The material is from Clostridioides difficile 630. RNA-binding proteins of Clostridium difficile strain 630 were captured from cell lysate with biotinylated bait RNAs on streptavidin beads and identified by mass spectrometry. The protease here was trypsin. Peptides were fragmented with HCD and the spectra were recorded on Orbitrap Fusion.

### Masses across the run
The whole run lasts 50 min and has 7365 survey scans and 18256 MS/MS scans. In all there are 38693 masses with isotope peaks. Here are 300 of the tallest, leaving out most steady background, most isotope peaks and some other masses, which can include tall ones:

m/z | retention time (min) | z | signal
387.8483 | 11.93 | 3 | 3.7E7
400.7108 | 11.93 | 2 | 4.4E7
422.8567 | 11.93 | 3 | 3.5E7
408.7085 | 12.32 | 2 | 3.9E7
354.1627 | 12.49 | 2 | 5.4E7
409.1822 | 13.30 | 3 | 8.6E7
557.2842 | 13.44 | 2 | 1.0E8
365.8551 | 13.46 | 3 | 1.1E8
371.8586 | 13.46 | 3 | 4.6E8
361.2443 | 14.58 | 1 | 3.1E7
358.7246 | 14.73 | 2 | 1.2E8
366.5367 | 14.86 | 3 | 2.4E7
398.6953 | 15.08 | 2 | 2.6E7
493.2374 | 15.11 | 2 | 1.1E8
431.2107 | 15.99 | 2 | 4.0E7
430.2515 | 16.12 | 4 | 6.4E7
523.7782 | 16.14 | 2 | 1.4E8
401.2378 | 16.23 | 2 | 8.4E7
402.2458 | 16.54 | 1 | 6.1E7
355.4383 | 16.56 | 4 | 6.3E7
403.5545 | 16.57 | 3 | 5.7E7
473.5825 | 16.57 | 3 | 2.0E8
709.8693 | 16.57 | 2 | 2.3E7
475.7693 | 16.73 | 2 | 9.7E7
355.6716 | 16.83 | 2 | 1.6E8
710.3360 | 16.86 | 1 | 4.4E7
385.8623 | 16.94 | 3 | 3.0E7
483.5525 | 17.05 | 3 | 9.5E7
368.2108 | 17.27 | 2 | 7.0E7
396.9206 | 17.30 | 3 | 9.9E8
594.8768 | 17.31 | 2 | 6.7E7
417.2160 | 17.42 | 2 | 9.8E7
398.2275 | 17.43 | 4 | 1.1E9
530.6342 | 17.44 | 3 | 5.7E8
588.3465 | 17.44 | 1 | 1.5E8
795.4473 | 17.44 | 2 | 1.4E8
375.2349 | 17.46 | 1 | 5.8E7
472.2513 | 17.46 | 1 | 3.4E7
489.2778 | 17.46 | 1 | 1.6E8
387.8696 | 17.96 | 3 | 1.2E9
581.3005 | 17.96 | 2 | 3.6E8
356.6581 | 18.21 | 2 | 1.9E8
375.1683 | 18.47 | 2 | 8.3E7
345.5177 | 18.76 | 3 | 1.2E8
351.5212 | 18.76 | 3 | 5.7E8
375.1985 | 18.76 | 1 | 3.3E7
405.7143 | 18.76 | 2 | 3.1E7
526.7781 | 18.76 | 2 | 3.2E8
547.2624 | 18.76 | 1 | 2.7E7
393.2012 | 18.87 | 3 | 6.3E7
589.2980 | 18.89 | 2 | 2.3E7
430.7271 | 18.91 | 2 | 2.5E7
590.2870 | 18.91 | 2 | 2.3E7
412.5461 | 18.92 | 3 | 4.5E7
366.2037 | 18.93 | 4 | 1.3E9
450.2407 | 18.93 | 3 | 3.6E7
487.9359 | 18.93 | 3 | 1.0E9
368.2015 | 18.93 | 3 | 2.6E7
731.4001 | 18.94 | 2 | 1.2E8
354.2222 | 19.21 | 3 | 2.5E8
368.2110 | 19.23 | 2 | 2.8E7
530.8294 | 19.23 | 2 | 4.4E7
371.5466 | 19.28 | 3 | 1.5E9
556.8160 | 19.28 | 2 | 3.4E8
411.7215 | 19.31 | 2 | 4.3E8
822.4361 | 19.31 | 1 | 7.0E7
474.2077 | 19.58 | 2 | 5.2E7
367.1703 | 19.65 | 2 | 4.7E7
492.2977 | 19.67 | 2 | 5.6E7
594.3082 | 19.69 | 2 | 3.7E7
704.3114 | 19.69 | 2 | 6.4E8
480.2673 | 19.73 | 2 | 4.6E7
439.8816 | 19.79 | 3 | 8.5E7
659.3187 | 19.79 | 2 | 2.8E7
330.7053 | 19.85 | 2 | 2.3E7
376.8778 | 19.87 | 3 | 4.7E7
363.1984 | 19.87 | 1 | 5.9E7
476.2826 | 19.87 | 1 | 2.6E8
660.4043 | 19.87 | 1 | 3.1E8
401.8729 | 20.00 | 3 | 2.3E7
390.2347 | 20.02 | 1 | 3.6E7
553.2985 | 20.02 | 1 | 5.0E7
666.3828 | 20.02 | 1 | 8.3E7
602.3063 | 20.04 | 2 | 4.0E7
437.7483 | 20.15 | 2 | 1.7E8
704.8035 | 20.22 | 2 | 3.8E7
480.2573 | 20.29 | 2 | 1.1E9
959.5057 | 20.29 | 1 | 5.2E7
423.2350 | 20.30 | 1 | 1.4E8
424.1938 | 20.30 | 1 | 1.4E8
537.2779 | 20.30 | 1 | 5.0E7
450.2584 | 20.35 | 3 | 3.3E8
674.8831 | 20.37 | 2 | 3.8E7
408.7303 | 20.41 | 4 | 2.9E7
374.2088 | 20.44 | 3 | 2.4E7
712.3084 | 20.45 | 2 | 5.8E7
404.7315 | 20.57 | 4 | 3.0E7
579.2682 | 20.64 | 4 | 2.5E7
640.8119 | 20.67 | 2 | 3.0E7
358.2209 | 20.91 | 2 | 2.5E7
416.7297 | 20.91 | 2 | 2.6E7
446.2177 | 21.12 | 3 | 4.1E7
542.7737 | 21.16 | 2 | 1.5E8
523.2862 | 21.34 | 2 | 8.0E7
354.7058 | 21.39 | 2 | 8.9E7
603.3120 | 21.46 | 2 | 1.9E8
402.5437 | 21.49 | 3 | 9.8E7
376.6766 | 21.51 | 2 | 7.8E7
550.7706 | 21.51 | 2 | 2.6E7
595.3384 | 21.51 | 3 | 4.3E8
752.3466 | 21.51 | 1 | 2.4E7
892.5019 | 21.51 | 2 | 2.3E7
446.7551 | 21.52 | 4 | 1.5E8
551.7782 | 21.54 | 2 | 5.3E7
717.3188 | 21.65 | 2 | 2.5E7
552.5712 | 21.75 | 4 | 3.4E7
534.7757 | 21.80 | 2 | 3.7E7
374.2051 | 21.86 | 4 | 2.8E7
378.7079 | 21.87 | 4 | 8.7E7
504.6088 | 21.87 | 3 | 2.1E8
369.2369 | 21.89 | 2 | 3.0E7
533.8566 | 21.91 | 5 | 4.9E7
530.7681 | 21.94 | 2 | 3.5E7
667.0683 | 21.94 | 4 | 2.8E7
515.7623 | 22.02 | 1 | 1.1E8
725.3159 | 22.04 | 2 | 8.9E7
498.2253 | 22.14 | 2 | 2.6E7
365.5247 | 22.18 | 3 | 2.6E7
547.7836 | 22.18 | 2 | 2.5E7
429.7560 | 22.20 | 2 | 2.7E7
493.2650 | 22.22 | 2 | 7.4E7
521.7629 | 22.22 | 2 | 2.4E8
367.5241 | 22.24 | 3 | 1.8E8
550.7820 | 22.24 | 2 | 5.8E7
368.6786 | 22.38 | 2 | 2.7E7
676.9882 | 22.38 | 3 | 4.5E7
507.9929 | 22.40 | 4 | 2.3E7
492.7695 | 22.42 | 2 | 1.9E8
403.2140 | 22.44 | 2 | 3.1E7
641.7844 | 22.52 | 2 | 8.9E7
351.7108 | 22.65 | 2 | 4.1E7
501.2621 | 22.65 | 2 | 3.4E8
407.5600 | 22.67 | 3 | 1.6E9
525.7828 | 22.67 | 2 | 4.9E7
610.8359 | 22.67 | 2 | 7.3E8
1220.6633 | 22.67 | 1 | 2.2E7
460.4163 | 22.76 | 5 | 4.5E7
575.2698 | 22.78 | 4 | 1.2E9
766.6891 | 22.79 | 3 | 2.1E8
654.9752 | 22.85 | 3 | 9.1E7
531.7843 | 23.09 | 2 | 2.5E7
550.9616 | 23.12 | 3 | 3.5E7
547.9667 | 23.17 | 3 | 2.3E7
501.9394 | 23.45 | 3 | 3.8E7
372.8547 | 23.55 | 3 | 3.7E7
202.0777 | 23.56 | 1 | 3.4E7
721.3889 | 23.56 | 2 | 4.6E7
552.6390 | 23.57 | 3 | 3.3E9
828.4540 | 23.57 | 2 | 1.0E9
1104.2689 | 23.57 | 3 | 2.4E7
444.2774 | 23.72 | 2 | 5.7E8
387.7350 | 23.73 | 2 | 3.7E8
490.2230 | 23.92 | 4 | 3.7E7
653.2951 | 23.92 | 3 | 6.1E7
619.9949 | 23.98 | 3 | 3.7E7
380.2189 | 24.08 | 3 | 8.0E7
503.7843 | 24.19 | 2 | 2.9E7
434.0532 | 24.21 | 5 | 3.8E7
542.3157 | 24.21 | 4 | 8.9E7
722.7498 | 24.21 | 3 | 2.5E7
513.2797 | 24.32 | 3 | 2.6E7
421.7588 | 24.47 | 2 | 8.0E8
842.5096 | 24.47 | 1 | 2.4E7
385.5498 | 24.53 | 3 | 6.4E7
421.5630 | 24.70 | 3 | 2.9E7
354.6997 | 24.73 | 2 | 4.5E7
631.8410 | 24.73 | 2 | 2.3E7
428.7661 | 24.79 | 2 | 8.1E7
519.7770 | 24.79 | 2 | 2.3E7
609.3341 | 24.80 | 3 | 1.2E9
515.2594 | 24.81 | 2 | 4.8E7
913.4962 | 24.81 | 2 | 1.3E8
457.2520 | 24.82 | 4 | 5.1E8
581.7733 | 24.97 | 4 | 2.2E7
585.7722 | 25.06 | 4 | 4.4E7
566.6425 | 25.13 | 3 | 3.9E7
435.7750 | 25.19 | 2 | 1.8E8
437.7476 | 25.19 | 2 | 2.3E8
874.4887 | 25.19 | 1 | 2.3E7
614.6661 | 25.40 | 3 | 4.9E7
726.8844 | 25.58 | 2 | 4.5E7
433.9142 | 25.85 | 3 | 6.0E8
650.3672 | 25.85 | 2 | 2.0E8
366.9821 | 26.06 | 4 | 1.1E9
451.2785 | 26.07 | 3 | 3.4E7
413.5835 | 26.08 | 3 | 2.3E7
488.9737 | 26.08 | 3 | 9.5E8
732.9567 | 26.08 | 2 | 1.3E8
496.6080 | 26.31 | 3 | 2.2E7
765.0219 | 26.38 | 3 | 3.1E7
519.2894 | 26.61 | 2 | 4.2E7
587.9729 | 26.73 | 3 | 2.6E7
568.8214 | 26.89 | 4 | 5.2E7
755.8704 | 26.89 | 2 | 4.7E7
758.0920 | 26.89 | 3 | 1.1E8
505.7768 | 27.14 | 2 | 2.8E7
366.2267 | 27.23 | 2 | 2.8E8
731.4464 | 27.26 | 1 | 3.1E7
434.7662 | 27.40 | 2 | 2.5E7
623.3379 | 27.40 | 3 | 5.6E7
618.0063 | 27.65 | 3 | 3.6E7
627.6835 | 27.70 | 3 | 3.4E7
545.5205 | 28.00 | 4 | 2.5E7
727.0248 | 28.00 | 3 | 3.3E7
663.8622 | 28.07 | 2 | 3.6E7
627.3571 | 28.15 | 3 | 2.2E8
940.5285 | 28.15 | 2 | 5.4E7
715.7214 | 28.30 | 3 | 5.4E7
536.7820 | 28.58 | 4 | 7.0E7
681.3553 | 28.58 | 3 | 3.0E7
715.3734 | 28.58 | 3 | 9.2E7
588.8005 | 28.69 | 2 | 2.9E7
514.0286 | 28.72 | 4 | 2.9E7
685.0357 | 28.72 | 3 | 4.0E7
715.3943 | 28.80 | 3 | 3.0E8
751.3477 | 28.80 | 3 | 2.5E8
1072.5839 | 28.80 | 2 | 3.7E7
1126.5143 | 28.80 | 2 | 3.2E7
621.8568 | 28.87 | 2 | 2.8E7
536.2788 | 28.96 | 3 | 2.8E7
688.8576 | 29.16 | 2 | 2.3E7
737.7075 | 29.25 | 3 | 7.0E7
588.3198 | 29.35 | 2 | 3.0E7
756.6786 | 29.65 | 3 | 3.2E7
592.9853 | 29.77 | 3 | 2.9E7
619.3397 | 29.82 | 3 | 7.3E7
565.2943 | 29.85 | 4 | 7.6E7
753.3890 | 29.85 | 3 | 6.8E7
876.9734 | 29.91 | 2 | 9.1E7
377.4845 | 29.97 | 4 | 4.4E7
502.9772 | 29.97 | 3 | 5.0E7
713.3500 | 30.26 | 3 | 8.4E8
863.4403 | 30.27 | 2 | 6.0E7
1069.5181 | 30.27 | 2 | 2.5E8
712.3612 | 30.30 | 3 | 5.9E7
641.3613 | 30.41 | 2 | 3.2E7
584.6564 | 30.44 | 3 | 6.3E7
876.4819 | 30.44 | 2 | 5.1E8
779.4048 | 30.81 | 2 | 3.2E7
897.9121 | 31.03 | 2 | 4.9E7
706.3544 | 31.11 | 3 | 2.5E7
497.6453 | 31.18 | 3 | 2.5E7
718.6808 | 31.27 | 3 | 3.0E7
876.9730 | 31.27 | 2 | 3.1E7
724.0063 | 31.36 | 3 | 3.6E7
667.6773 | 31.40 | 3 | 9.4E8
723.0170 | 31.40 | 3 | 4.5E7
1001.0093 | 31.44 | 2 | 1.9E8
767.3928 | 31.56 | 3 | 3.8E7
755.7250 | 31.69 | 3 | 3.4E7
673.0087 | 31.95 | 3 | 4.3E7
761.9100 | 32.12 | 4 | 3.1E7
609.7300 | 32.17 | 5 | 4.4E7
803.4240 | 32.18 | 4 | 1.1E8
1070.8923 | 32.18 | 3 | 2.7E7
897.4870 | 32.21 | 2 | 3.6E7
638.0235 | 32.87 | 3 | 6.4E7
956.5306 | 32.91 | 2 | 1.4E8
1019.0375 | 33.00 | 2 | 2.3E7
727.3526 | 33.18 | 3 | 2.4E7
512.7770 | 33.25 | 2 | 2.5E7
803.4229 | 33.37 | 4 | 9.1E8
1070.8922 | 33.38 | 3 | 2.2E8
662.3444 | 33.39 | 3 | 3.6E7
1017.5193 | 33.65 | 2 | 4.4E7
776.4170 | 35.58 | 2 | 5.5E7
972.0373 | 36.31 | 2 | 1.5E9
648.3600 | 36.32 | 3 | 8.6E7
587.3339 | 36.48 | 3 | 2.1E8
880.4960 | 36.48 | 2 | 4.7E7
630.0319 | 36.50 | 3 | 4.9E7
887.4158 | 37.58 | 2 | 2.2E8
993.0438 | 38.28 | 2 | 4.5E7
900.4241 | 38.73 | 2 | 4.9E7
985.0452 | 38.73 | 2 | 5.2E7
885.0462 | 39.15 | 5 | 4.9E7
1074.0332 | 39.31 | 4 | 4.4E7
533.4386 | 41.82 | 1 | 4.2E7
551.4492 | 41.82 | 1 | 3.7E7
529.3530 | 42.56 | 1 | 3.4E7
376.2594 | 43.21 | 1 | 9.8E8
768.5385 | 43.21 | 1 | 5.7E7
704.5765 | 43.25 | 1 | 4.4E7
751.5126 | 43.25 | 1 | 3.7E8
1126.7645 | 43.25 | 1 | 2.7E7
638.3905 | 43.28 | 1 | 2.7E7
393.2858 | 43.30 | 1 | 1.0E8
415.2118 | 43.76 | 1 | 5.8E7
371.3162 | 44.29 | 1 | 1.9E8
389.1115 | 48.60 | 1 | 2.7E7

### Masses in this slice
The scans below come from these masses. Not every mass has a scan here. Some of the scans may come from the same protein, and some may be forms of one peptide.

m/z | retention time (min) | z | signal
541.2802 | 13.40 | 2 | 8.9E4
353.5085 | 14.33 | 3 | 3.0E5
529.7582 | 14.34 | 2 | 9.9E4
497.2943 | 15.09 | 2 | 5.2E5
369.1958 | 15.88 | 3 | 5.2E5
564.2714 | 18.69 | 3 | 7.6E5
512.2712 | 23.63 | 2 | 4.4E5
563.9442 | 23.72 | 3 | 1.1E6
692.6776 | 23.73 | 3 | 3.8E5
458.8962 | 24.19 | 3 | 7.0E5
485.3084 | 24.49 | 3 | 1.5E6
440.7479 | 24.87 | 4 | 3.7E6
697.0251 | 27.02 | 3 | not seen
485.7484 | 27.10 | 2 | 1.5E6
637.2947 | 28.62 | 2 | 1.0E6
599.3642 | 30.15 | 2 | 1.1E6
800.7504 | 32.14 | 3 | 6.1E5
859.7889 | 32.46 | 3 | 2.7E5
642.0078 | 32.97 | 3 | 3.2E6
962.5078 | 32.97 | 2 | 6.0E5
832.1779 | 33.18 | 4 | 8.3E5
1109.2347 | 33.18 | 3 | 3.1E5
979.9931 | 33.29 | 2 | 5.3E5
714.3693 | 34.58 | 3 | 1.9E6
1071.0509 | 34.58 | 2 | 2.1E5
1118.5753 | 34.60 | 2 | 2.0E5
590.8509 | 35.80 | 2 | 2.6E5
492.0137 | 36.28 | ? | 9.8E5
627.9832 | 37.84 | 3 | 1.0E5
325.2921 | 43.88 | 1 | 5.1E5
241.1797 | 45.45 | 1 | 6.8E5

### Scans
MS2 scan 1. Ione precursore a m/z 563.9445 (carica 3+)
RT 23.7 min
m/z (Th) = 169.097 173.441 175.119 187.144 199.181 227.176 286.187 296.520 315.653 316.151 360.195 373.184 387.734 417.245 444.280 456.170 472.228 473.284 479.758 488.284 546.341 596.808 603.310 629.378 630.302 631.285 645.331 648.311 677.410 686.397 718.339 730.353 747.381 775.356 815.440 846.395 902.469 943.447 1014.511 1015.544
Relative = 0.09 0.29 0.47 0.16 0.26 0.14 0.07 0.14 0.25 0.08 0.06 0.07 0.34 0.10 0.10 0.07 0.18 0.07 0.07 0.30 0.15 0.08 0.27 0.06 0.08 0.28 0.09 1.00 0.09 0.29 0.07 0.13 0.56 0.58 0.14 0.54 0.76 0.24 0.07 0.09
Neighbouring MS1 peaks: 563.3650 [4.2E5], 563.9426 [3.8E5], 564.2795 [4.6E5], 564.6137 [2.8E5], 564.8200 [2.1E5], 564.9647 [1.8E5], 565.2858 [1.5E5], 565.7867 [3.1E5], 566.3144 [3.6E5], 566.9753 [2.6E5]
Ion assignments:
y1 175.119
y3 417.245
y4 488.284
y5 603.310
y6 718.339
y7 775.356
y8 846.395
y9 943.447
y9^2 472.228
b5 648.311
b6 747.381
b5-H2O 630.302
b5-NH3 631.285
b5-H2O^2 315.653
b6-NH3 730.353
internal-PA 169.097
internal-TDV 316.151
internal-RTD 373.184
internal-PAGDD 456.170
Ranking:
1. QFRTDVPAGDDALER [confident, 99%]
Source protein: (R)-2-hydroxyisocaproyl-CoA dehydratase beta subunit (hadC, Q5U923)

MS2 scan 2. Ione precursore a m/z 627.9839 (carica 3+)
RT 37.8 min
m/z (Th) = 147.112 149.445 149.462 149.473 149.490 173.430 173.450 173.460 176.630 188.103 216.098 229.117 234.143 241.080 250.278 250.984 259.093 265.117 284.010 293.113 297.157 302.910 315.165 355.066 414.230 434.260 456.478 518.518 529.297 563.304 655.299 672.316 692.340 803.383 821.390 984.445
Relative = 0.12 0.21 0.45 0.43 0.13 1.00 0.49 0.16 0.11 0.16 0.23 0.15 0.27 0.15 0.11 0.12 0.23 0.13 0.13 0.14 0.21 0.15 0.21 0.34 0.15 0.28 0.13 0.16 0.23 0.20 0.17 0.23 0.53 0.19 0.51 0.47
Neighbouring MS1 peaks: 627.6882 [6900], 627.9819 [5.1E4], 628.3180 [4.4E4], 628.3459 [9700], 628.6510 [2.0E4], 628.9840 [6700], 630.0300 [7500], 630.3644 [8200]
Ion assignments:
y1 147.112
y2 234.143
y4 434.260
y5 563.304
y6 692.340
y7 821.390
y8 984.445
b2 216.098
b3 315.165
b4 414.230
b6 672.316
y7-H2O 803.383
b3-H2O 297.157
b6-NH3 655.299
a2 188.103
internal-VE 229.117
internal-EE-H2O 241.080
internal-EE 259.093
internal-YE-CO 265.117
internal-YE 293.113
Ranking:
1. NTVVEELLYEEESLSK [confident, 99%]
Source protein: Iron-only hydrogenase,electron-transferring subunit HymB-like (CD630_34060, Q180Q4)

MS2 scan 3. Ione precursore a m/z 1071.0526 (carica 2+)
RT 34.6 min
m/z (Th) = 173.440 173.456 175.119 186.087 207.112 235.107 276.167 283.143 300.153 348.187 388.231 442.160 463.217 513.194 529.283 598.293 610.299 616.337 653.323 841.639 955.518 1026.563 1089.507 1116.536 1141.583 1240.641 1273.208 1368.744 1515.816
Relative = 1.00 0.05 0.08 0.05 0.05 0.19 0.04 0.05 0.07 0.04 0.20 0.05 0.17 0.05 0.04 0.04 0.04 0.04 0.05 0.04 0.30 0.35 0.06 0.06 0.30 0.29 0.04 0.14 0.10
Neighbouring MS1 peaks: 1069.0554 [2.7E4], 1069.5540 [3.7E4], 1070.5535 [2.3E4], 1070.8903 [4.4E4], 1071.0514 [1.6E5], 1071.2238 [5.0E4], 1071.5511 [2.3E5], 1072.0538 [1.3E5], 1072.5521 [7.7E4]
Ion assignments:
y1 175.119
y3 388.231
y5 616.337
y8 955.518
y9 1026.563
y10 1141.583
y11 1240.641
y12 1368.744
y13 1515.816
b2 235.107
b3 348.187
b4 463.217
a2 207.112
internal-ALD 300.153
Ranking:
1. YALDYFKVDAPEILDNVR [confident, 99%]
Source protein: inorganic diphosphatase (ppaC, Q18D73)

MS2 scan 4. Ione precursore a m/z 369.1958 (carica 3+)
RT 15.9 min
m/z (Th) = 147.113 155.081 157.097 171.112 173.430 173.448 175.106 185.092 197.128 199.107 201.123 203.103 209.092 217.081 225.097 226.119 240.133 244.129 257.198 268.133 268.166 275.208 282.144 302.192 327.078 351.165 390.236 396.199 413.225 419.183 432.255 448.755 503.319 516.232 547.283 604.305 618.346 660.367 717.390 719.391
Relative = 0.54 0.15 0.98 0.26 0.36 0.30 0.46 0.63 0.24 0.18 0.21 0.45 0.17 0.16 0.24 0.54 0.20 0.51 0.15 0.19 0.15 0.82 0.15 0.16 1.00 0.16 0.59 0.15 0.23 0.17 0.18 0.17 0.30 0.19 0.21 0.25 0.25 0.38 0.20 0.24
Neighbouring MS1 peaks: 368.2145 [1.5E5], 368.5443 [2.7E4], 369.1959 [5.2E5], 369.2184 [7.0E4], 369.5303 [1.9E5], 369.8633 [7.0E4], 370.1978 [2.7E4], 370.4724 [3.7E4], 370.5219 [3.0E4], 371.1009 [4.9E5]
Ion assignments:
y1 147.113
y2 275.208
y3 390.236
y4 503.319
y5 618.346
y6 719.391
b2 185.092
y2-H2O 257.198
a2 157.097
internal-PTTTD 516.232
Ranking:
1. SPTTTDIDKK [confident, 99%]
Source protein: inorganic diphosphatase (ppaC, Q18D73)

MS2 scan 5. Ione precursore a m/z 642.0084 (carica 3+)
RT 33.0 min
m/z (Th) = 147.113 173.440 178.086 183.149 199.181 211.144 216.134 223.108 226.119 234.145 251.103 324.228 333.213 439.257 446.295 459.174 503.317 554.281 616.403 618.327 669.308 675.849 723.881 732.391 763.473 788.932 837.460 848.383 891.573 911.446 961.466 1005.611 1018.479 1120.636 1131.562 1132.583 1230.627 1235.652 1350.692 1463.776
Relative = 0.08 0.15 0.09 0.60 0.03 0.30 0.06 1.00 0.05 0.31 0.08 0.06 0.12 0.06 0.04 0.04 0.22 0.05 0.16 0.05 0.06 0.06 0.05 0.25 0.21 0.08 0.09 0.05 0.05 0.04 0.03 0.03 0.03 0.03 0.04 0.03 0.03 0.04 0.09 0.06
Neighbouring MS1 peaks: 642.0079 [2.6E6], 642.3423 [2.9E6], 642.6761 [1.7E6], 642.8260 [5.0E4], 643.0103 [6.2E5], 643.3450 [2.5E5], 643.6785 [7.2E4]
Ion assignments:
y1 147.113
y2 234.145
y3 333.213
y4 446.295
y5 503.317
y6 616.403
y7 763.473
y8 891.573
y9 1005.611
y10 1120.636
y12 1350.692
y12^2 675.849
y13 1463.776
y13^2 732.391
y14^2 788.932
y15^2 837.460
b2 251.103
y2-H2O 216.134
y13-NH3^2 723.881
a2 223.108
internal-PI-CO 183.149
internal-PI 211.144
internal-PIL 324.228
internal-PILD 439.257
internal-LDDD 459.174
internal-PILDD 554.281
internal-PILDDD 669.308
Ranking:
1. SYPILDDDNKFLGLVSK [confident, 99%]
Source protein: inorganic diphosphatase (ppaC, Q18D73)

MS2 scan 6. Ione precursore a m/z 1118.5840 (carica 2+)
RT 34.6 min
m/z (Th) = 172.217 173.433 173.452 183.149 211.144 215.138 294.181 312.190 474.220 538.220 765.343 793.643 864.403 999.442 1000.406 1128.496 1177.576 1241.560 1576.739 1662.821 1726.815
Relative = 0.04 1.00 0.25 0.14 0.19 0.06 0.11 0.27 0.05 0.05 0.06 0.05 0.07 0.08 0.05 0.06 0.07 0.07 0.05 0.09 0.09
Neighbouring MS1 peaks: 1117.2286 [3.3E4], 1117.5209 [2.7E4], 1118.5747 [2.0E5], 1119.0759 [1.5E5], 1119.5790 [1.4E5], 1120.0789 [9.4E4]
Ion assignments:
y4 538.220
y6 765.343
y8 999.442
y9 1128.496
y10 1241.560
y15 1726.815
y4-CH4SO 474.220
y7-CH4SO 864.403
y10-CH4SO 1177.576
y15-CH4SO 1662.821
Ranking:
1. VVPLTPTSSILEAYNLM[Oxidation]DEK [fairly confident, 90%]
Source protein: inorganic diphosphatase (ppaC, Q18D73)

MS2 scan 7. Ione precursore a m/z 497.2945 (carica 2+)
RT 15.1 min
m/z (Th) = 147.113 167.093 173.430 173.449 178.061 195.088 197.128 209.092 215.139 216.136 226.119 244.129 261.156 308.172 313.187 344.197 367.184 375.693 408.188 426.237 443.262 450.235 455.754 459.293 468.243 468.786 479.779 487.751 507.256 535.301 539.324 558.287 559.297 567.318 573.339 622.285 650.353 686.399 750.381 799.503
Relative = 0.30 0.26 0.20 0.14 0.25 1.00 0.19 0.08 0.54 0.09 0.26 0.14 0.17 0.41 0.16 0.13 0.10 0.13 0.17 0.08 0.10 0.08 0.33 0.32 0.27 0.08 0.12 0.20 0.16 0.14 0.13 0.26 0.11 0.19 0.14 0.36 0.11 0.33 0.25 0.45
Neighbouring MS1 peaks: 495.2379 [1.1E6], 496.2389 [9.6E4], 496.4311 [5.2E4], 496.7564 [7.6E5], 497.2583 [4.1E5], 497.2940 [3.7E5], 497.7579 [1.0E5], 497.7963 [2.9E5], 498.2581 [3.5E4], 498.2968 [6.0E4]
Ion assignments:
y1 147.113
y4 459.293
y5 573.339
y7 799.503
y8^2 468.786
b2 195.088
b3 308.172
b5 535.301
a2 167.093
internal-PSK 313.187
Ranking:
1. GHLLNPSKK [confident, 99%]
Source protein: inorganic diphosphatase (ppaC, Q18D73)

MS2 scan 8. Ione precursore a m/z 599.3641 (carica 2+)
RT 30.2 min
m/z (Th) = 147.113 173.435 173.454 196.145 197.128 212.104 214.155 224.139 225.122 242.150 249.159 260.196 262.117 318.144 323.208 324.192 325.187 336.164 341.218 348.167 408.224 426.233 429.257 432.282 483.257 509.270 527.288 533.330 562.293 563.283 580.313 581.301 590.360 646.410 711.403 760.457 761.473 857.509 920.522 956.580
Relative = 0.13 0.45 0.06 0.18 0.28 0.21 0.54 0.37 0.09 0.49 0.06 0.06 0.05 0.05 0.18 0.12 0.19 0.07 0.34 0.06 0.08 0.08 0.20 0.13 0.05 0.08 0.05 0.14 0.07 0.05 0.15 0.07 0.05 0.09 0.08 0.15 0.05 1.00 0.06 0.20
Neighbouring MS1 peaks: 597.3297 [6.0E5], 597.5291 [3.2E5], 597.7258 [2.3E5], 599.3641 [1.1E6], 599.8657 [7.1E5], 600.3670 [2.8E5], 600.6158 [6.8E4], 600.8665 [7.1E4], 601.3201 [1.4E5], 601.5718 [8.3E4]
Ion assignments:
y1 147.113
y2 260.196
y4 432.282
y5 533.330
y6 646.410
y7 760.457
y8 857.509
y8^2 429.257
y9 956.580
b2 242.150
b3 341.218
b2-H2O 224.139
b2-NH3 225.122
b3-H2O 323.208
b3-NH3 324.192
b9-H2O 920.522
a2 214.155
parent-H2O^2 590.360
internal-VP 197.128
internal-PN 212.104
internal-PNL 325.187
internal-PNLT 426.233
Ranking:
1. QLVPNLTTAIK [confident, 99%]
Source protein: inorganic diphosphatase (ppaC, Q18D73)

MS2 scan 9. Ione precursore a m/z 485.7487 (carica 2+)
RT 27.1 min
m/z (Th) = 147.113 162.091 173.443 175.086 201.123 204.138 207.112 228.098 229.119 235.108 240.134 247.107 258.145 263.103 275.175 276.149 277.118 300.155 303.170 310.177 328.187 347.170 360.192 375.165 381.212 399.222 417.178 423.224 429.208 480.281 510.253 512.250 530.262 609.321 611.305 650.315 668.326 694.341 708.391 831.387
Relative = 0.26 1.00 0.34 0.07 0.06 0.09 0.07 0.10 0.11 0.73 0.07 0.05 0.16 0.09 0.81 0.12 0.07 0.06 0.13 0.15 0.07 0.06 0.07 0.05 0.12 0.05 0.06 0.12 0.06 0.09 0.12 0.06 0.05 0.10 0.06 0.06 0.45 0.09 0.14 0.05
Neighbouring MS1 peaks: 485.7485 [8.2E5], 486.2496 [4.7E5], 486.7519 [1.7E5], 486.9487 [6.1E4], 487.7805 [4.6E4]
Ion assignments:
y1 147.113
y2 310.177
y3 381.212
y4 480.281
y5 609.321
y6 708.391
b2 263.103
a2 235.108
internal-EVA 300.155
internal-VEV 328.187
internal-VEVA 399.222
Ranking:
1. DFVEVAYK [confident, 99%]
Source protein: (R)-2-hydroxyisocaproyl-CoA dehydratase beta subunit (hadC, Q5U923)

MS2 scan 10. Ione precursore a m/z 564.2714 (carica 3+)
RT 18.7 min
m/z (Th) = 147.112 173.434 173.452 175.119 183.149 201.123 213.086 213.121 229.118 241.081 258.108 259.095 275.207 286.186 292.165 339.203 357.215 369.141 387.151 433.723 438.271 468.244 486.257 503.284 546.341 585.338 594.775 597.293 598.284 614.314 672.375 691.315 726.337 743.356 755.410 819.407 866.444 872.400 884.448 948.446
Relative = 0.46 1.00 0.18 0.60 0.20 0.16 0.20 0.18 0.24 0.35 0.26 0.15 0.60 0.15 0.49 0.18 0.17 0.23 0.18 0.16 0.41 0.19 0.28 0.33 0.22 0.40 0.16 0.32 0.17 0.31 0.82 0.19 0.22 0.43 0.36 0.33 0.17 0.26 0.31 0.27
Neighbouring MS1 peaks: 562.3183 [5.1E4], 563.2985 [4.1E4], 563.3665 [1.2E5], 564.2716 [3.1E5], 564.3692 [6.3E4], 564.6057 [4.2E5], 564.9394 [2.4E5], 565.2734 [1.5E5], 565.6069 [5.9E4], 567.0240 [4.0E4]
Ion assignments:
y1 147.112
y2 275.207
y3 438.271
y4 585.338
y5 672.375
y6 819.407
y7 948.446
b3 357.215
b4 486.257
b5 614.314
b6 743.356
b7 872.400
y6-CH4SO 755.410
y7-CH4SO 884.448
b3-H2O 339.203
b4-H2O 468.244
b5-NH3 597.293
b6-NH3 726.337
internal-VE-CO 201.123
internal-VE 229.118
internal-EE-H2O 241.081
internal-EQ 258.108
internal-EE 259.095
internal-YK 292.165
internal-EEQ-H2O 369.141
internal-EEQ 387.151
Ranking:
1. KVEEQEEM[Oxidation]SFYKK [confident, 99%]
Source protein: Iron-only hydrogenase,electron-transferring subunit HymB-like (CD630_34060, Q180Q4)

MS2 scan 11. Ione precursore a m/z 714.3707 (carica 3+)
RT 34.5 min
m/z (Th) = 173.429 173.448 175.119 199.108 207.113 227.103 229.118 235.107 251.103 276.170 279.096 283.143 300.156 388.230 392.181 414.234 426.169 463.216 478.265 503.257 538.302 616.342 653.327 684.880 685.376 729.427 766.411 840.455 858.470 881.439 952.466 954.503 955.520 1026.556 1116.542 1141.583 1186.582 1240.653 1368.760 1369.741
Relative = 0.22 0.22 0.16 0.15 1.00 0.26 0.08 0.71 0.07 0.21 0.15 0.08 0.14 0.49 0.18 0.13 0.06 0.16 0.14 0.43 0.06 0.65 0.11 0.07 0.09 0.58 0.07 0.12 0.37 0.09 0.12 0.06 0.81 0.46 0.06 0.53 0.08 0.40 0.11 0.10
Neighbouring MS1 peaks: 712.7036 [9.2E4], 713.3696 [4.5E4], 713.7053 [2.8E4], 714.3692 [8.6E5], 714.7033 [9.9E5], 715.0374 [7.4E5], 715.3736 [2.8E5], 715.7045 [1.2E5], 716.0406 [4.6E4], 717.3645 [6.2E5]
Same neutral mass as scan 3, in a different charge state and at about the same time. The peaks in common include scan 3's y1, y3, y5, y8, y9, y10, y11 and y12.
Ion assignments:
y1 175.119
y3 388.230
y4 503.257
y5 616.342
y6 729.427
y7 858.470
y8 955.520
y8^2 478.265
y9 1026.556
y10 1141.583
y11 1240.653
y12 1368.760
y12^2 684.880
b2 235.107
b4 463.216
b10 1186.582
y7-H2O 840.455
a2 207.113
internal-PE-CO 199.108
internal-PE 227.103
internal-LD 229.118
internal-DY-CO 251.103
internal-FK 276.170
internal-DY 279.096
internal-ALD 300.156
internal-LDY 392.181
internal-KVDA 414.234
internal-DYF 426.169
internal-YFKV 538.302
y12^2+i 685.376
Ranking:
1. YALDYFKVDAPEILDNVR [confident, 99%]
Source protein: inorganic diphosphatase (ppaC, Q18D73)

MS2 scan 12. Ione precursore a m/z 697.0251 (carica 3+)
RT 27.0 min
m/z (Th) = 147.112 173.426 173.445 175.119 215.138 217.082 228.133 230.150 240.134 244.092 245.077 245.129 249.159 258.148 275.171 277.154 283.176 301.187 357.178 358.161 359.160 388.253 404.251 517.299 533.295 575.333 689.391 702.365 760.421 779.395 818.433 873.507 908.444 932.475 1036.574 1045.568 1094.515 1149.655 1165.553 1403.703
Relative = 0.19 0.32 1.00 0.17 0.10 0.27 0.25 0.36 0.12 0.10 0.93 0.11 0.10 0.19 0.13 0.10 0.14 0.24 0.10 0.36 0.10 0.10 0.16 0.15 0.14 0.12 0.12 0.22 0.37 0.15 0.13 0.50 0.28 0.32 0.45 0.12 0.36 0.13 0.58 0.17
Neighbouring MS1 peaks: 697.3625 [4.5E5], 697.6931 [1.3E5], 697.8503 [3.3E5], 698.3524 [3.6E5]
Ion assignments:
y1 175.119
y6 689.391
y7 818.433
y8 932.475
y9 1045.568
y12 1403.703
y12^2 702.365
a3 258.148
Ranking:
1. VGEGPFVTEQINETGDKIR [fairly confident, 90%]
Source protein: Adenylosuccinate synthetase (purA, Q181Q7)

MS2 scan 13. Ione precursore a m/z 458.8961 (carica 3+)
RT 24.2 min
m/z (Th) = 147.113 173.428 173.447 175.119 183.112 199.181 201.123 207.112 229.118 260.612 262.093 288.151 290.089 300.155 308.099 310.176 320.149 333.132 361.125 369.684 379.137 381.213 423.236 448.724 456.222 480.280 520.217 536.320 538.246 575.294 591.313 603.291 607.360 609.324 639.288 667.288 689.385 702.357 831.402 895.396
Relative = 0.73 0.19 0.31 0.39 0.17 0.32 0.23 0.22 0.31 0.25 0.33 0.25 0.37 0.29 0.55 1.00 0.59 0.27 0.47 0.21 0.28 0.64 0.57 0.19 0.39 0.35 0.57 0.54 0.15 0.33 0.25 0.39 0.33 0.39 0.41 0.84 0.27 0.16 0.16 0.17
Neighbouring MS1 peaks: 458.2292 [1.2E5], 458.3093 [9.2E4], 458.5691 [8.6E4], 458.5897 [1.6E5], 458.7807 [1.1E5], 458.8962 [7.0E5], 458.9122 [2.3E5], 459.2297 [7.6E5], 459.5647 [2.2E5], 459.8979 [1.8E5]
Compared with scan 9, this peptide measures about 404.18 Da heavier. Shared peaks include scan 9's y1, y2, y3, y4 and y5. Moved by the same mass: that scan's b2 to 667.288 (b5 here).
Ion assignments:
y1 147.113
y2 310.176
y3 381.213
y4 480.280
y5 609.324
b4 520.217
b4^2 260.612
b5 667.288
b7 895.396
y5-H2O 591.313
b4-CH4SO 456.222
b5-CH4SO 603.291
b6-CH4SO 702.357
b7-CH4SO 831.402
a5 639.288
internal-EVA 300.155
Ranking:
1. TM[Oxidation]RDFVEVAYK [confident, 99%]
Source protein: (R)-2-hydroxyisocaproyl-CoA dehydratase beta subunit (hadC, Q5U923)

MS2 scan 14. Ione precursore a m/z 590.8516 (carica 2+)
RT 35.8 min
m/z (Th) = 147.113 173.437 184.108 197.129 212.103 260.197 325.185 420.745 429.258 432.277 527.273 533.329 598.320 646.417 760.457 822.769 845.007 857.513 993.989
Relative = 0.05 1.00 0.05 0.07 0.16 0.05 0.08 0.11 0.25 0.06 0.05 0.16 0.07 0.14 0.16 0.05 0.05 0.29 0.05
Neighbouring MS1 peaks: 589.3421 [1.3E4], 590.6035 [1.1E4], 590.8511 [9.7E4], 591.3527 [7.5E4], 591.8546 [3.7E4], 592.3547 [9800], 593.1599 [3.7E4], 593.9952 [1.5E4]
Compared with scan 8, the neutral mass is about 17.03 Da lighter. Recurring here: scan 8's y1, y2, y4, y5, y6, y7, y8 and y8^2.
Ion assignments:
y1 147.113
y2 260.197
y4 432.277
y5 533.329
y6 646.417
y7 760.457
y8 857.513
y8^2 429.258
y8-NH3^2 420.745
a2 197.129
internal-PN-CO 184.108
internal-PN 212.103
internal-PNL 325.185
internal-PNLTTA 598.320
Ranking:
1. [Gln->pyro-Glu]-QLVPNLTTAIK [confident, 99%]
Source protein: inorganic diphosphatase (ppaC, Q18D73)

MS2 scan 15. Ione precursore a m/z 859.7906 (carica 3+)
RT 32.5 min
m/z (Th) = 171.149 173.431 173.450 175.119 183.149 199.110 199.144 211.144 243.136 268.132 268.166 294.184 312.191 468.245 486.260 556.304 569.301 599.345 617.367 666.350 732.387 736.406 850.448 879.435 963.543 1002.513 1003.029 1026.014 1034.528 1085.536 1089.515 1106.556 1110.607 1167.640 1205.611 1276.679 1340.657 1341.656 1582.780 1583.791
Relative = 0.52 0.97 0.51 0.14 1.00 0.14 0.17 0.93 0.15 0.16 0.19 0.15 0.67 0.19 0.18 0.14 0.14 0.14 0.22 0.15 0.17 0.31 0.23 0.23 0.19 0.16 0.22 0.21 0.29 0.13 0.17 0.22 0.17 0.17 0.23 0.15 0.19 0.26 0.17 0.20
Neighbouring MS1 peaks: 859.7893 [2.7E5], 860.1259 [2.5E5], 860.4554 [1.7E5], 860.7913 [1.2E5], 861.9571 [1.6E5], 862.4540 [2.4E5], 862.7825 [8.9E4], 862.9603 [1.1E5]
Compared with scan 6, this peptide measures about 341.20 Da heavier. Moved by the same mass: that scan's y4 to 879.435 (y7 here), y6 to 1106.556 (y9 here), y8 to 1340.657 (y11 here), y10 to 1582.780 (y13 here).
Ion assignments:
y5 617.367
y6 732.387
y7 879.435
y9 1106.556
y11 1340.657
y13 1582.780
y18^2 1034.528
b2 199.144
y5-H2O 599.345
y9-NH3 1089.515
y18-NH3^2 1026.014
a2 171.149
internal-PLT-H2O 294.184
internal-PLT 312.191
internal-PTSSI 486.260
y11+i 1341.656
y13+i 1583.791
Ranking:
1. VVPLTPTSSILEAYNLM[Oxidation]DEKNVK [fairly confident, 90%]
Source protein: inorganic diphosphatase (ppaC, Q18D73)

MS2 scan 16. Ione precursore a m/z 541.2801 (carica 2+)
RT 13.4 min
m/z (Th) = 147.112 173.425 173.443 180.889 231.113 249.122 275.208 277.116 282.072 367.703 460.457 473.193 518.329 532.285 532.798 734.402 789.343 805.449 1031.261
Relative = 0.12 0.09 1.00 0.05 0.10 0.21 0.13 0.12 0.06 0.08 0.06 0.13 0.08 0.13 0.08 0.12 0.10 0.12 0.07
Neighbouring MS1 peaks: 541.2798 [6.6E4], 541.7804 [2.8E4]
Ion assignments:
y1 147.112
y6 734.402
y6^2 367.703
y7 805.449
b2 277.116
a2 249.122
Ranking:
1. EFAKDKDTK [leaning, 65%]
Source protein: G domain-containing protein (SAMEA1710456_02460, A0AAX3H151), if the peptide is right

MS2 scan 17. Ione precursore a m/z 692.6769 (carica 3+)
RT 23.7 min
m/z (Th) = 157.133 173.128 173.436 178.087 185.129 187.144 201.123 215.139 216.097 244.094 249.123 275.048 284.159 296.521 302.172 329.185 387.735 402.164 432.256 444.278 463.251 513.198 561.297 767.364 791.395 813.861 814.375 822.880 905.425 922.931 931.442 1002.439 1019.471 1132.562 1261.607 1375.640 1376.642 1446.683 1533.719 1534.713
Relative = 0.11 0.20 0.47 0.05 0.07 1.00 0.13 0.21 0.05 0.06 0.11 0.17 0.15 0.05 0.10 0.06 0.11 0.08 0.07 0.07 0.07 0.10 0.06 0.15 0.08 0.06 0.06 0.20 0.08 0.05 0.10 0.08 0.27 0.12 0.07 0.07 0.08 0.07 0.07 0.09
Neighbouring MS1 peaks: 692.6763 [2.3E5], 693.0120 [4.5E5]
Ion assignments:
y3 432.256
y4 561.297
y6 791.395
y7 905.425
y8 1019.471
y9 1132.562
y10 1261.607
y11 1375.640
y12 1446.683
y13 1533.719
y13^2 767.364
y16^2 931.442
b2 215.139
b3 302.172
y8-NH3 1002.439
y14-NH3^2 822.880
y16-NH3^2 922.931
b3-H2O 284.159
a2 187.144
internal-LS-CO 173.128
internal-LS 201.123
internal-QS 216.097
internal-NE 244.094
internal-SLQ 329.185
internal-SANE 402.164
y11+i 1376.642
y13+i 1534.713
Ranking:
1. TLSLQSANEINNTEEREK [confident, 99%]
Source protein: Flagellin (fliC, Q18CX7)

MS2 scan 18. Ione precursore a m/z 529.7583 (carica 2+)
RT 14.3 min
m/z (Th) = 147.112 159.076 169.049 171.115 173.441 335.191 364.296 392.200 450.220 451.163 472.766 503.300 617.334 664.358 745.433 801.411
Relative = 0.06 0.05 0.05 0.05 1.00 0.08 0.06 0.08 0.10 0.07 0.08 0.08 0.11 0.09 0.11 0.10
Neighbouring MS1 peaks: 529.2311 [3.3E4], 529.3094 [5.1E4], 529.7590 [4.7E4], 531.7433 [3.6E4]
Ion assignments:
y1 147.112
y3 335.191
y4 450.220
y6 664.358
y7 801.411
y7-H2O^2 392.200
Ranking:
1. EQHTIDTSK [fairly confident, 90%]
Source protein: Iron-only hydrogenase,electron-transferring subunit HymB-like (CD630_34060, Q180Q4)

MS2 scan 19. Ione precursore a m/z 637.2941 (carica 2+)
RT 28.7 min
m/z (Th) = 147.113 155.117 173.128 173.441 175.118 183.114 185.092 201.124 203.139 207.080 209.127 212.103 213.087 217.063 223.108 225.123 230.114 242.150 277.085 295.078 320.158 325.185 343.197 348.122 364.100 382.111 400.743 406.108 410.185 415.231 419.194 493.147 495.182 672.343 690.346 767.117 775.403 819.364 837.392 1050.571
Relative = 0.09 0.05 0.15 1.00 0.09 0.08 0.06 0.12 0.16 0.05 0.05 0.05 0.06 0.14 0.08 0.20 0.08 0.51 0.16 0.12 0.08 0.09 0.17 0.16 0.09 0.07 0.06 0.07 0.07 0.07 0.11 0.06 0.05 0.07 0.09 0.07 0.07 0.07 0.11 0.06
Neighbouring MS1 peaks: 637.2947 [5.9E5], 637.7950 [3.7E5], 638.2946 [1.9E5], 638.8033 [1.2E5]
Ion assignments:
y2 203.139
b2 242.150
b3 343.197
b6 690.346
y4-H2O 419.194
b2-NH3 225.123
b3-H2O 325.185
b7-H2O 819.364
internal-TFA 320.158
internal-AEM[Oxidation] 348.122
internal-M[Oxidation]M[Oxidation]S-H2O 364.100
internal-M[Oxidation]M[Oxidation]S 382.111
Ranking:
1. IQTFAEM[Oxidation]M[Oxidation]SLA [confident, 99%]
Source protein: (R)-2-hydroxyisocaproyl-CoA dehydratase beta subunit (hadC, Q5U923)

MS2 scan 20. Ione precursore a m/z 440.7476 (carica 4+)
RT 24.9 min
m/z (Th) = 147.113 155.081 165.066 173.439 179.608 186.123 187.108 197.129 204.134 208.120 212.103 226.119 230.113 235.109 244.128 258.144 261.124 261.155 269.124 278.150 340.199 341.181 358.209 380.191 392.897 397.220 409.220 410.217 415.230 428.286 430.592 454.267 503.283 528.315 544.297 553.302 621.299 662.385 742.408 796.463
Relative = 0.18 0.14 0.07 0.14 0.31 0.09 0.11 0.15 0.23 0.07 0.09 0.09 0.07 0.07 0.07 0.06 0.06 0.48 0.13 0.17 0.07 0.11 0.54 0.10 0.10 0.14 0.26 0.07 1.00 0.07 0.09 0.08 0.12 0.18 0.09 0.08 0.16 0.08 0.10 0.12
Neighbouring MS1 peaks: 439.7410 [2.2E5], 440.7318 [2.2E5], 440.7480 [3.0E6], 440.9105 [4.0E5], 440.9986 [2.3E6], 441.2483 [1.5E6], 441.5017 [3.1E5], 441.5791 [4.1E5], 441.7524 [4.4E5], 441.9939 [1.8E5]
Ion assignments:
y1 147.113
y2 278.150
b4 358.209
b4^2 179.608
b5 415.230
b5^2 208.120
b6 528.315
y2-NH3 261.124
b4-H2O 340.199
b4-NH3 341.181
b5-H2O 397.220
Ranking:
1. AKTGGLIVIATNEDVMK [leaning, 80%]
Source protein: DNA integrity scanning protein DisA (disA, Q18CB2), if the peptide is right

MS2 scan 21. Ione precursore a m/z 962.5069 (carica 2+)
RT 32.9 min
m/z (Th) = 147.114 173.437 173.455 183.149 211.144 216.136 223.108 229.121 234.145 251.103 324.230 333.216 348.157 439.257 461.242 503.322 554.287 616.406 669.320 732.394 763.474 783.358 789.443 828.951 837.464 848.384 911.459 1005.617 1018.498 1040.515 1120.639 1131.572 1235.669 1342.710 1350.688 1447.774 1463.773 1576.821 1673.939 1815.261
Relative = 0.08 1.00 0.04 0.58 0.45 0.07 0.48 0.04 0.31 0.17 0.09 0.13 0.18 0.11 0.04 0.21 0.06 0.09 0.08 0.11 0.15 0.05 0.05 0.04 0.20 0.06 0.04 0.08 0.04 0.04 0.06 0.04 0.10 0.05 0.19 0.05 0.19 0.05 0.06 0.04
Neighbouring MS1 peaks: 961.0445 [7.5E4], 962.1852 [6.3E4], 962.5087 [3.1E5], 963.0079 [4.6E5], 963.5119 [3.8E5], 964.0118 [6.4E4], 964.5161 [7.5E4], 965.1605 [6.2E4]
Same neutral mass as scan 5, in a different charge state and at about the same time. Recurring here: scan 5's y6, y7, y9, y10, y12, y13, y13^2 and y15^2.
Ion assignments:
y1 147.114
y2 234.145
y3 333.216
y5 503.322
y6 616.406
y7 763.474
y9 1005.617
y10 1120.639
y11 1235.669
y12 1350.688
y13 1463.773
y13^2 732.394
y15^2 837.464
b2 251.103
b3 348.157
b4 461.242
y2-H2O 216.136
y15-NH3^2 828.951
a2 223.108
internal-PI-CO 183.149
internal-PI 211.144
internal-LD 229.121
internal-PIL 324.230
internal-PILD 439.257
internal-PILDD 554.287
Ranking:
1. SYPILDDDNKFLGLVSK [confident, 99%]
Source protein: inorganic diphosphatase (ppaC, Q18D73)

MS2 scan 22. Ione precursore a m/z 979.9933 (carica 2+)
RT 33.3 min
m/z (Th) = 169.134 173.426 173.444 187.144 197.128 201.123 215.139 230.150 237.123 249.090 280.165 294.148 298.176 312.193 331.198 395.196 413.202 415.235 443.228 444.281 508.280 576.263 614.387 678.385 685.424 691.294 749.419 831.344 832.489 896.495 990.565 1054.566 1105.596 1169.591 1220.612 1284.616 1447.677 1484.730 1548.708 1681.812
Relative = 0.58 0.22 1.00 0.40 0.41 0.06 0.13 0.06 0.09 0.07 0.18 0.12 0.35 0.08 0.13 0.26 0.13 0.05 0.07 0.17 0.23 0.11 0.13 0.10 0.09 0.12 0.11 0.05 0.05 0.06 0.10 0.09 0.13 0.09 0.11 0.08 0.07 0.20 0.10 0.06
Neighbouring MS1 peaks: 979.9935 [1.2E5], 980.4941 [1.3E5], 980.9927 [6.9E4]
Ion assignments:
y2 294.148
y3 395.196
y4 508.280
y6 678.385
y7 749.419
y8 896.495
y10 1054.566
y11 1169.591
y12 1284.616
y13 1447.677
y14 1548.708
b2 215.139
b3 312.193
y2-CH4SO 230.150
y3-CH4SO 331.198
y4-CH4SO 444.281
y6-CH4SO 614.387
y7-CH4SO 685.424
y8-CH4SO 832.489
y10-CH4SO 990.565
y11-CH4SO 1105.596
y12-CH4SO 1220.612
y14-CH4SO 1484.730
b2-H2O 197.128
a2 187.144
internal-PVT-H2O 280.165
internal-PVT 298.176
internal-PVTYD 576.263
internal-PVTYDD 691.294
Ranking:
1. TLPVTYDDGTFAGIITM[Oxidation]K [confident, 99%]
Source protein: inorganic diphosphatase (ppaC, Q18D73)

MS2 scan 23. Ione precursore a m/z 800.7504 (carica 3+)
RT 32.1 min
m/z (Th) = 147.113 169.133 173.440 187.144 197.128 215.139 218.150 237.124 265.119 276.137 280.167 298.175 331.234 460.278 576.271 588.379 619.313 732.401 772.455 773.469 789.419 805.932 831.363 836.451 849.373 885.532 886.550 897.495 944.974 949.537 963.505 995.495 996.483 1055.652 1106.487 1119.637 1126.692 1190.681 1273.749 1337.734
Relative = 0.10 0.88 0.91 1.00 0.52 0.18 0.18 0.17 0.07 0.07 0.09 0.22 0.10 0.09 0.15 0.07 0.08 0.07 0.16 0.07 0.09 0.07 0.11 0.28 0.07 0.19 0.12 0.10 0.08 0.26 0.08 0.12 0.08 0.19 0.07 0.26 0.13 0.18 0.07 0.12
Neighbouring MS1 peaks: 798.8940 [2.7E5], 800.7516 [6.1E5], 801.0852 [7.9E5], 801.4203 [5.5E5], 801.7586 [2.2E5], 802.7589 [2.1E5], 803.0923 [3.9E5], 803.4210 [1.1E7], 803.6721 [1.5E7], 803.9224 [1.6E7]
Compared with scan 22, the neutral mass is about 441.26 Da heavier. Recurring here: scan 22's b2. Moved by the same mass: scan 22's y3 to 836.451 (y7 here), y4 to 949.537 (y8 here), y6 to 1119.637 (y10 here), y7 to 1190.681 (y11 here), y8 to 1337.734 (y12 here).
Ion assignments:
y1 147.113
y2 218.150
y3 331.234
y4 460.278
y5 588.379
y7 836.451
y8 949.537
y10 1119.637
y11 1190.681
y12 1337.734
y15^2 805.932
y17^2 944.974
y18^2 995.495
b2 215.139
y7-CH4SO 772.455
y10-CH4SO 1055.652
y12-CH4SO 1273.749
b2-H2O 197.128
a2 187.144
internal-TY-CO 237.124
internal-TY 265.119
internal-M[Oxidation]K 276.137
internal-PVT-H2O 280.167
internal-PVT 298.175
Ranking:
1. TLPVTYDDGTFAGIITM[Oxidation]KEIAK [confident, 99%]
Source protein: inorganic diphosphatase (ppaC, Q18D73)

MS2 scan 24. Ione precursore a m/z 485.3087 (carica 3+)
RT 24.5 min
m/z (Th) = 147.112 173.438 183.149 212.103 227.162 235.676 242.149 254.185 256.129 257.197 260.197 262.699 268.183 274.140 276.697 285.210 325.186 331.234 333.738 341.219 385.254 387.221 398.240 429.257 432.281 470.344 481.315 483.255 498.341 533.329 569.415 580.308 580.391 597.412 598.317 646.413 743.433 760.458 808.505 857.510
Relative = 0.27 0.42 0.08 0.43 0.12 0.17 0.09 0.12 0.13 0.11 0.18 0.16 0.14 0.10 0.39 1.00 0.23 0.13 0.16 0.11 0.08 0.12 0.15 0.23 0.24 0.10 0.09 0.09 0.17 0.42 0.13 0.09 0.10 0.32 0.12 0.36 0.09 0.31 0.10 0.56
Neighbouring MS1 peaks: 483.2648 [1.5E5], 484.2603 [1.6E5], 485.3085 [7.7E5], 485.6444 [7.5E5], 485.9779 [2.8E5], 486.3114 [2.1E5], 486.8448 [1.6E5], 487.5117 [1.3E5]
Against scan 8, this peptide measures about 256.19 Da heavier. Recurring here: that scan's y1, y2, y4, y5, y6, y7, y8 and y8^2. Moved by the same mass: that scan's b2 to 498.341 (b4 here), b3 to 597.412 (b5 here).
Ion assignments:
y1 147.112
y2 260.197
y3 331.234
y4 432.281
y5 533.329
y6 646.413
y7 760.458
y8 857.510
y8^2 429.257
b2 257.197
b3 385.254
b4 498.341
b5 597.412
b7 808.505
y7-NH3 743.433
b4-NH3 481.315
a4 470.344
a5 569.415
internal-PN 212.103
internal-QL 242.149
internal-TTA-H2O 256.129
internal-TTA 274.140
internal-PNL 325.186
internal-QLV 341.219
internal-LTTA 387.221
internal-PNLTTA 598.317
Ranking:
1. KKQLVPNLTTAIK [confident, 99%]
Source protein: inorganic diphosphatase (ppaC, Q18D73)

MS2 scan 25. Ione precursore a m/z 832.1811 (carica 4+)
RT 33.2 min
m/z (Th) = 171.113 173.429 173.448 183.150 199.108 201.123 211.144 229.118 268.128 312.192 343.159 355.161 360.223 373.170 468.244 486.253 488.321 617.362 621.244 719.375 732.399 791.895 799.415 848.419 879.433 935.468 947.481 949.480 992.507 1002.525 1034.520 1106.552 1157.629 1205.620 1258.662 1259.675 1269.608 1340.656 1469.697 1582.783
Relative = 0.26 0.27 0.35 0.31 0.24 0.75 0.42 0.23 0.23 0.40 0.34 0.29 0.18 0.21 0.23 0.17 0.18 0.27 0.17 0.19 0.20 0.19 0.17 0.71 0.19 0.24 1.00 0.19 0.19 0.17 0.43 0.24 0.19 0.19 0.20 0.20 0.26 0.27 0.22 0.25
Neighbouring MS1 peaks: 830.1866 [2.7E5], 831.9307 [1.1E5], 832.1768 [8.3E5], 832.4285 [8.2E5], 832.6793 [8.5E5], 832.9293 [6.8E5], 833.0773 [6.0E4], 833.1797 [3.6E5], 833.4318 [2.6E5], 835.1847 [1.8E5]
Compared with scan 15, the neutral mass is about 748.35 Da heavier. Recurring here: that scan's y5, y6, y7, y9, y11, y13 and y18^2. Moved by the same mass: scan 15's b2 to 947.481 (b8 here).
Ion assignments:
y3 360.223
y4 488.321
y5 617.362
y6 732.399
y7 879.433
y8 992.507
y9 1106.552
y10 1269.608
y11 1340.656
y12 1469.697
y13 1582.783
y13^2 791.895
y16^2 935.468
y18^2 1034.520
b2 229.118
b3 343.159
b5 621.244
b7 848.419
b8 947.481
b10 1157.629
b11 1258.662
y10-CH4SO 1205.620
y18-CH4SO^2 1002.525
a2 201.123
internal-TP-CO 171.113
internal-PL-CO 183.150
internal-TP 199.108
internal-PL 211.144
internal-PLT 312.192
internal-DEK-H2O 355.161
internal-DEK 373.170
b11+i 1259.675
Ranking:
1. DLNYDKVVPLTPTSSILEAYNLM[Oxidation]DEKNVK [confident, 99%]
Source protein: inorganic diphosphatase (ppaC, Q18D73)

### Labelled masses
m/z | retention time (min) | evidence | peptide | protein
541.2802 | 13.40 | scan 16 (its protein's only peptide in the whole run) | EFAKDKDTK (uncertain) | G domain-containing protein (A0AAX3H151), if the peptide is right (rests on one peptide)
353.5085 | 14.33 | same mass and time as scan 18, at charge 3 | EQHTIDTSK | Iron-only hydrogenase,electron-transferring subunit HymB-like (Q180Q4)
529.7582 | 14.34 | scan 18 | EQHTIDTSK | Iron-only hydrogenase,electron-transferring subunit HymB-like (Q180Q4)
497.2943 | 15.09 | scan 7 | GHLLNPSKK | ppaC
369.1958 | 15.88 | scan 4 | SPTTTDIDKK | ppaC
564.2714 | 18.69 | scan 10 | KVEEQEEM[Oxidation]SFYKK | Iron-only hydrogenase,electron-transferring subunit HymB-like (Q180Q4)
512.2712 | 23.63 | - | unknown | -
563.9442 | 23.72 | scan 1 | QFRTDVPAGDDALER | hadC
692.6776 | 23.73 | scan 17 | TLSLQSANEINNTEEREK | fliC
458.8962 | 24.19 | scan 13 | TM[Oxidation]RDFVEVAYK | hadC
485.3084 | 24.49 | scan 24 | KKQLVPNLTTAIK | ppaC
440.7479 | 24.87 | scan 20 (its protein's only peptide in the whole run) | AKTGGLIVIATNEDVMK (uncertain) | disA, if the peptide is right (rests on one peptide)
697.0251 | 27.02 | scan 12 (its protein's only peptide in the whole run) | VGEGPFVTEQINETGDKIR | purA (rests on one peptide)
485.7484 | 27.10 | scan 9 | DFVEVAYK | hadC
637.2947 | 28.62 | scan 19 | IQTFAEM[Oxidation]M[Oxidation]SLA | hadC
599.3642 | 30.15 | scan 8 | QLVPNLTTAIK | ppaC
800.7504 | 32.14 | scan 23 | TLPVTYDDGTFAGIITM[Oxidation]KEIAK | ppaC
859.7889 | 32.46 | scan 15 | VVPLTPTSSILEAYNLM[Oxidation]DEKNVK | ppaC
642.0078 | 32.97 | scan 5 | SYPILDDDNKFLGLVSK | ppaC
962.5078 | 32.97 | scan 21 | SYPILDDDNKFLGLVSK | ppaC
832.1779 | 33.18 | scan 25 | DLNYDKVVPLTPTSSILEAYNLM[Oxidation]DEKNVK | ppaC
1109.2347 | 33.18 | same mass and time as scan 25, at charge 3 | DLNYDKVVPLTPTSSILEAYNLM[Oxidation]DEKNVK | ppaC
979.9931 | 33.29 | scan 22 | TLPVTYDDGTFAGIITM[Oxidation]K | ppaC
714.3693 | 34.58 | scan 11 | YALDYFKVDAPEILDNVR | ppaC
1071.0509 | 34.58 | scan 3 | YALDYFKVDAPEILDNVR | ppaC
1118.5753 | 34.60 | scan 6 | VVPLTPTSSILEAYNLM[Oxidation]DEK | ppaC
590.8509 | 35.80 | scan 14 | [Gln->pyro-Glu]-QLVPNLTTAIK | ppaC
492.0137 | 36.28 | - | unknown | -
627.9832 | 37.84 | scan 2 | NTVVEELLYEEESLSK | Iron-only hydrogenase,electron-transferring subunit HymB-like (Q180Q4)
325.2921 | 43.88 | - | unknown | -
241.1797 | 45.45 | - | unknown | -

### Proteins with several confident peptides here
- Scans 1, 9, 13 and 19: 4 peptides of (R)-2-hydroxyisocaproyl-CoA dehydratase beta subunit (hadC, Q5U923). These scans cover residues 173-183, 266-280 and 365-375 of its 375 residues.
- Scans 2, 10 and 18: 3 peptides of Iron-only hydrogenase,electron-transferring subunit HymB-like (CD630_34060, Q180Q4). These scans cover residues 115-143 and 601-609 of its 628 residues.
- Scans 3, 4, 5, 6, 7, 8, 11, 14, 15, 21, 22, 23, 24 and 25: 11 peptides of inorganic diphosphatase (ppaC, Q18D73). These scans cover residues 47-64, 69-119, 271-296, 382-391 and 517-529 of its 532 residues.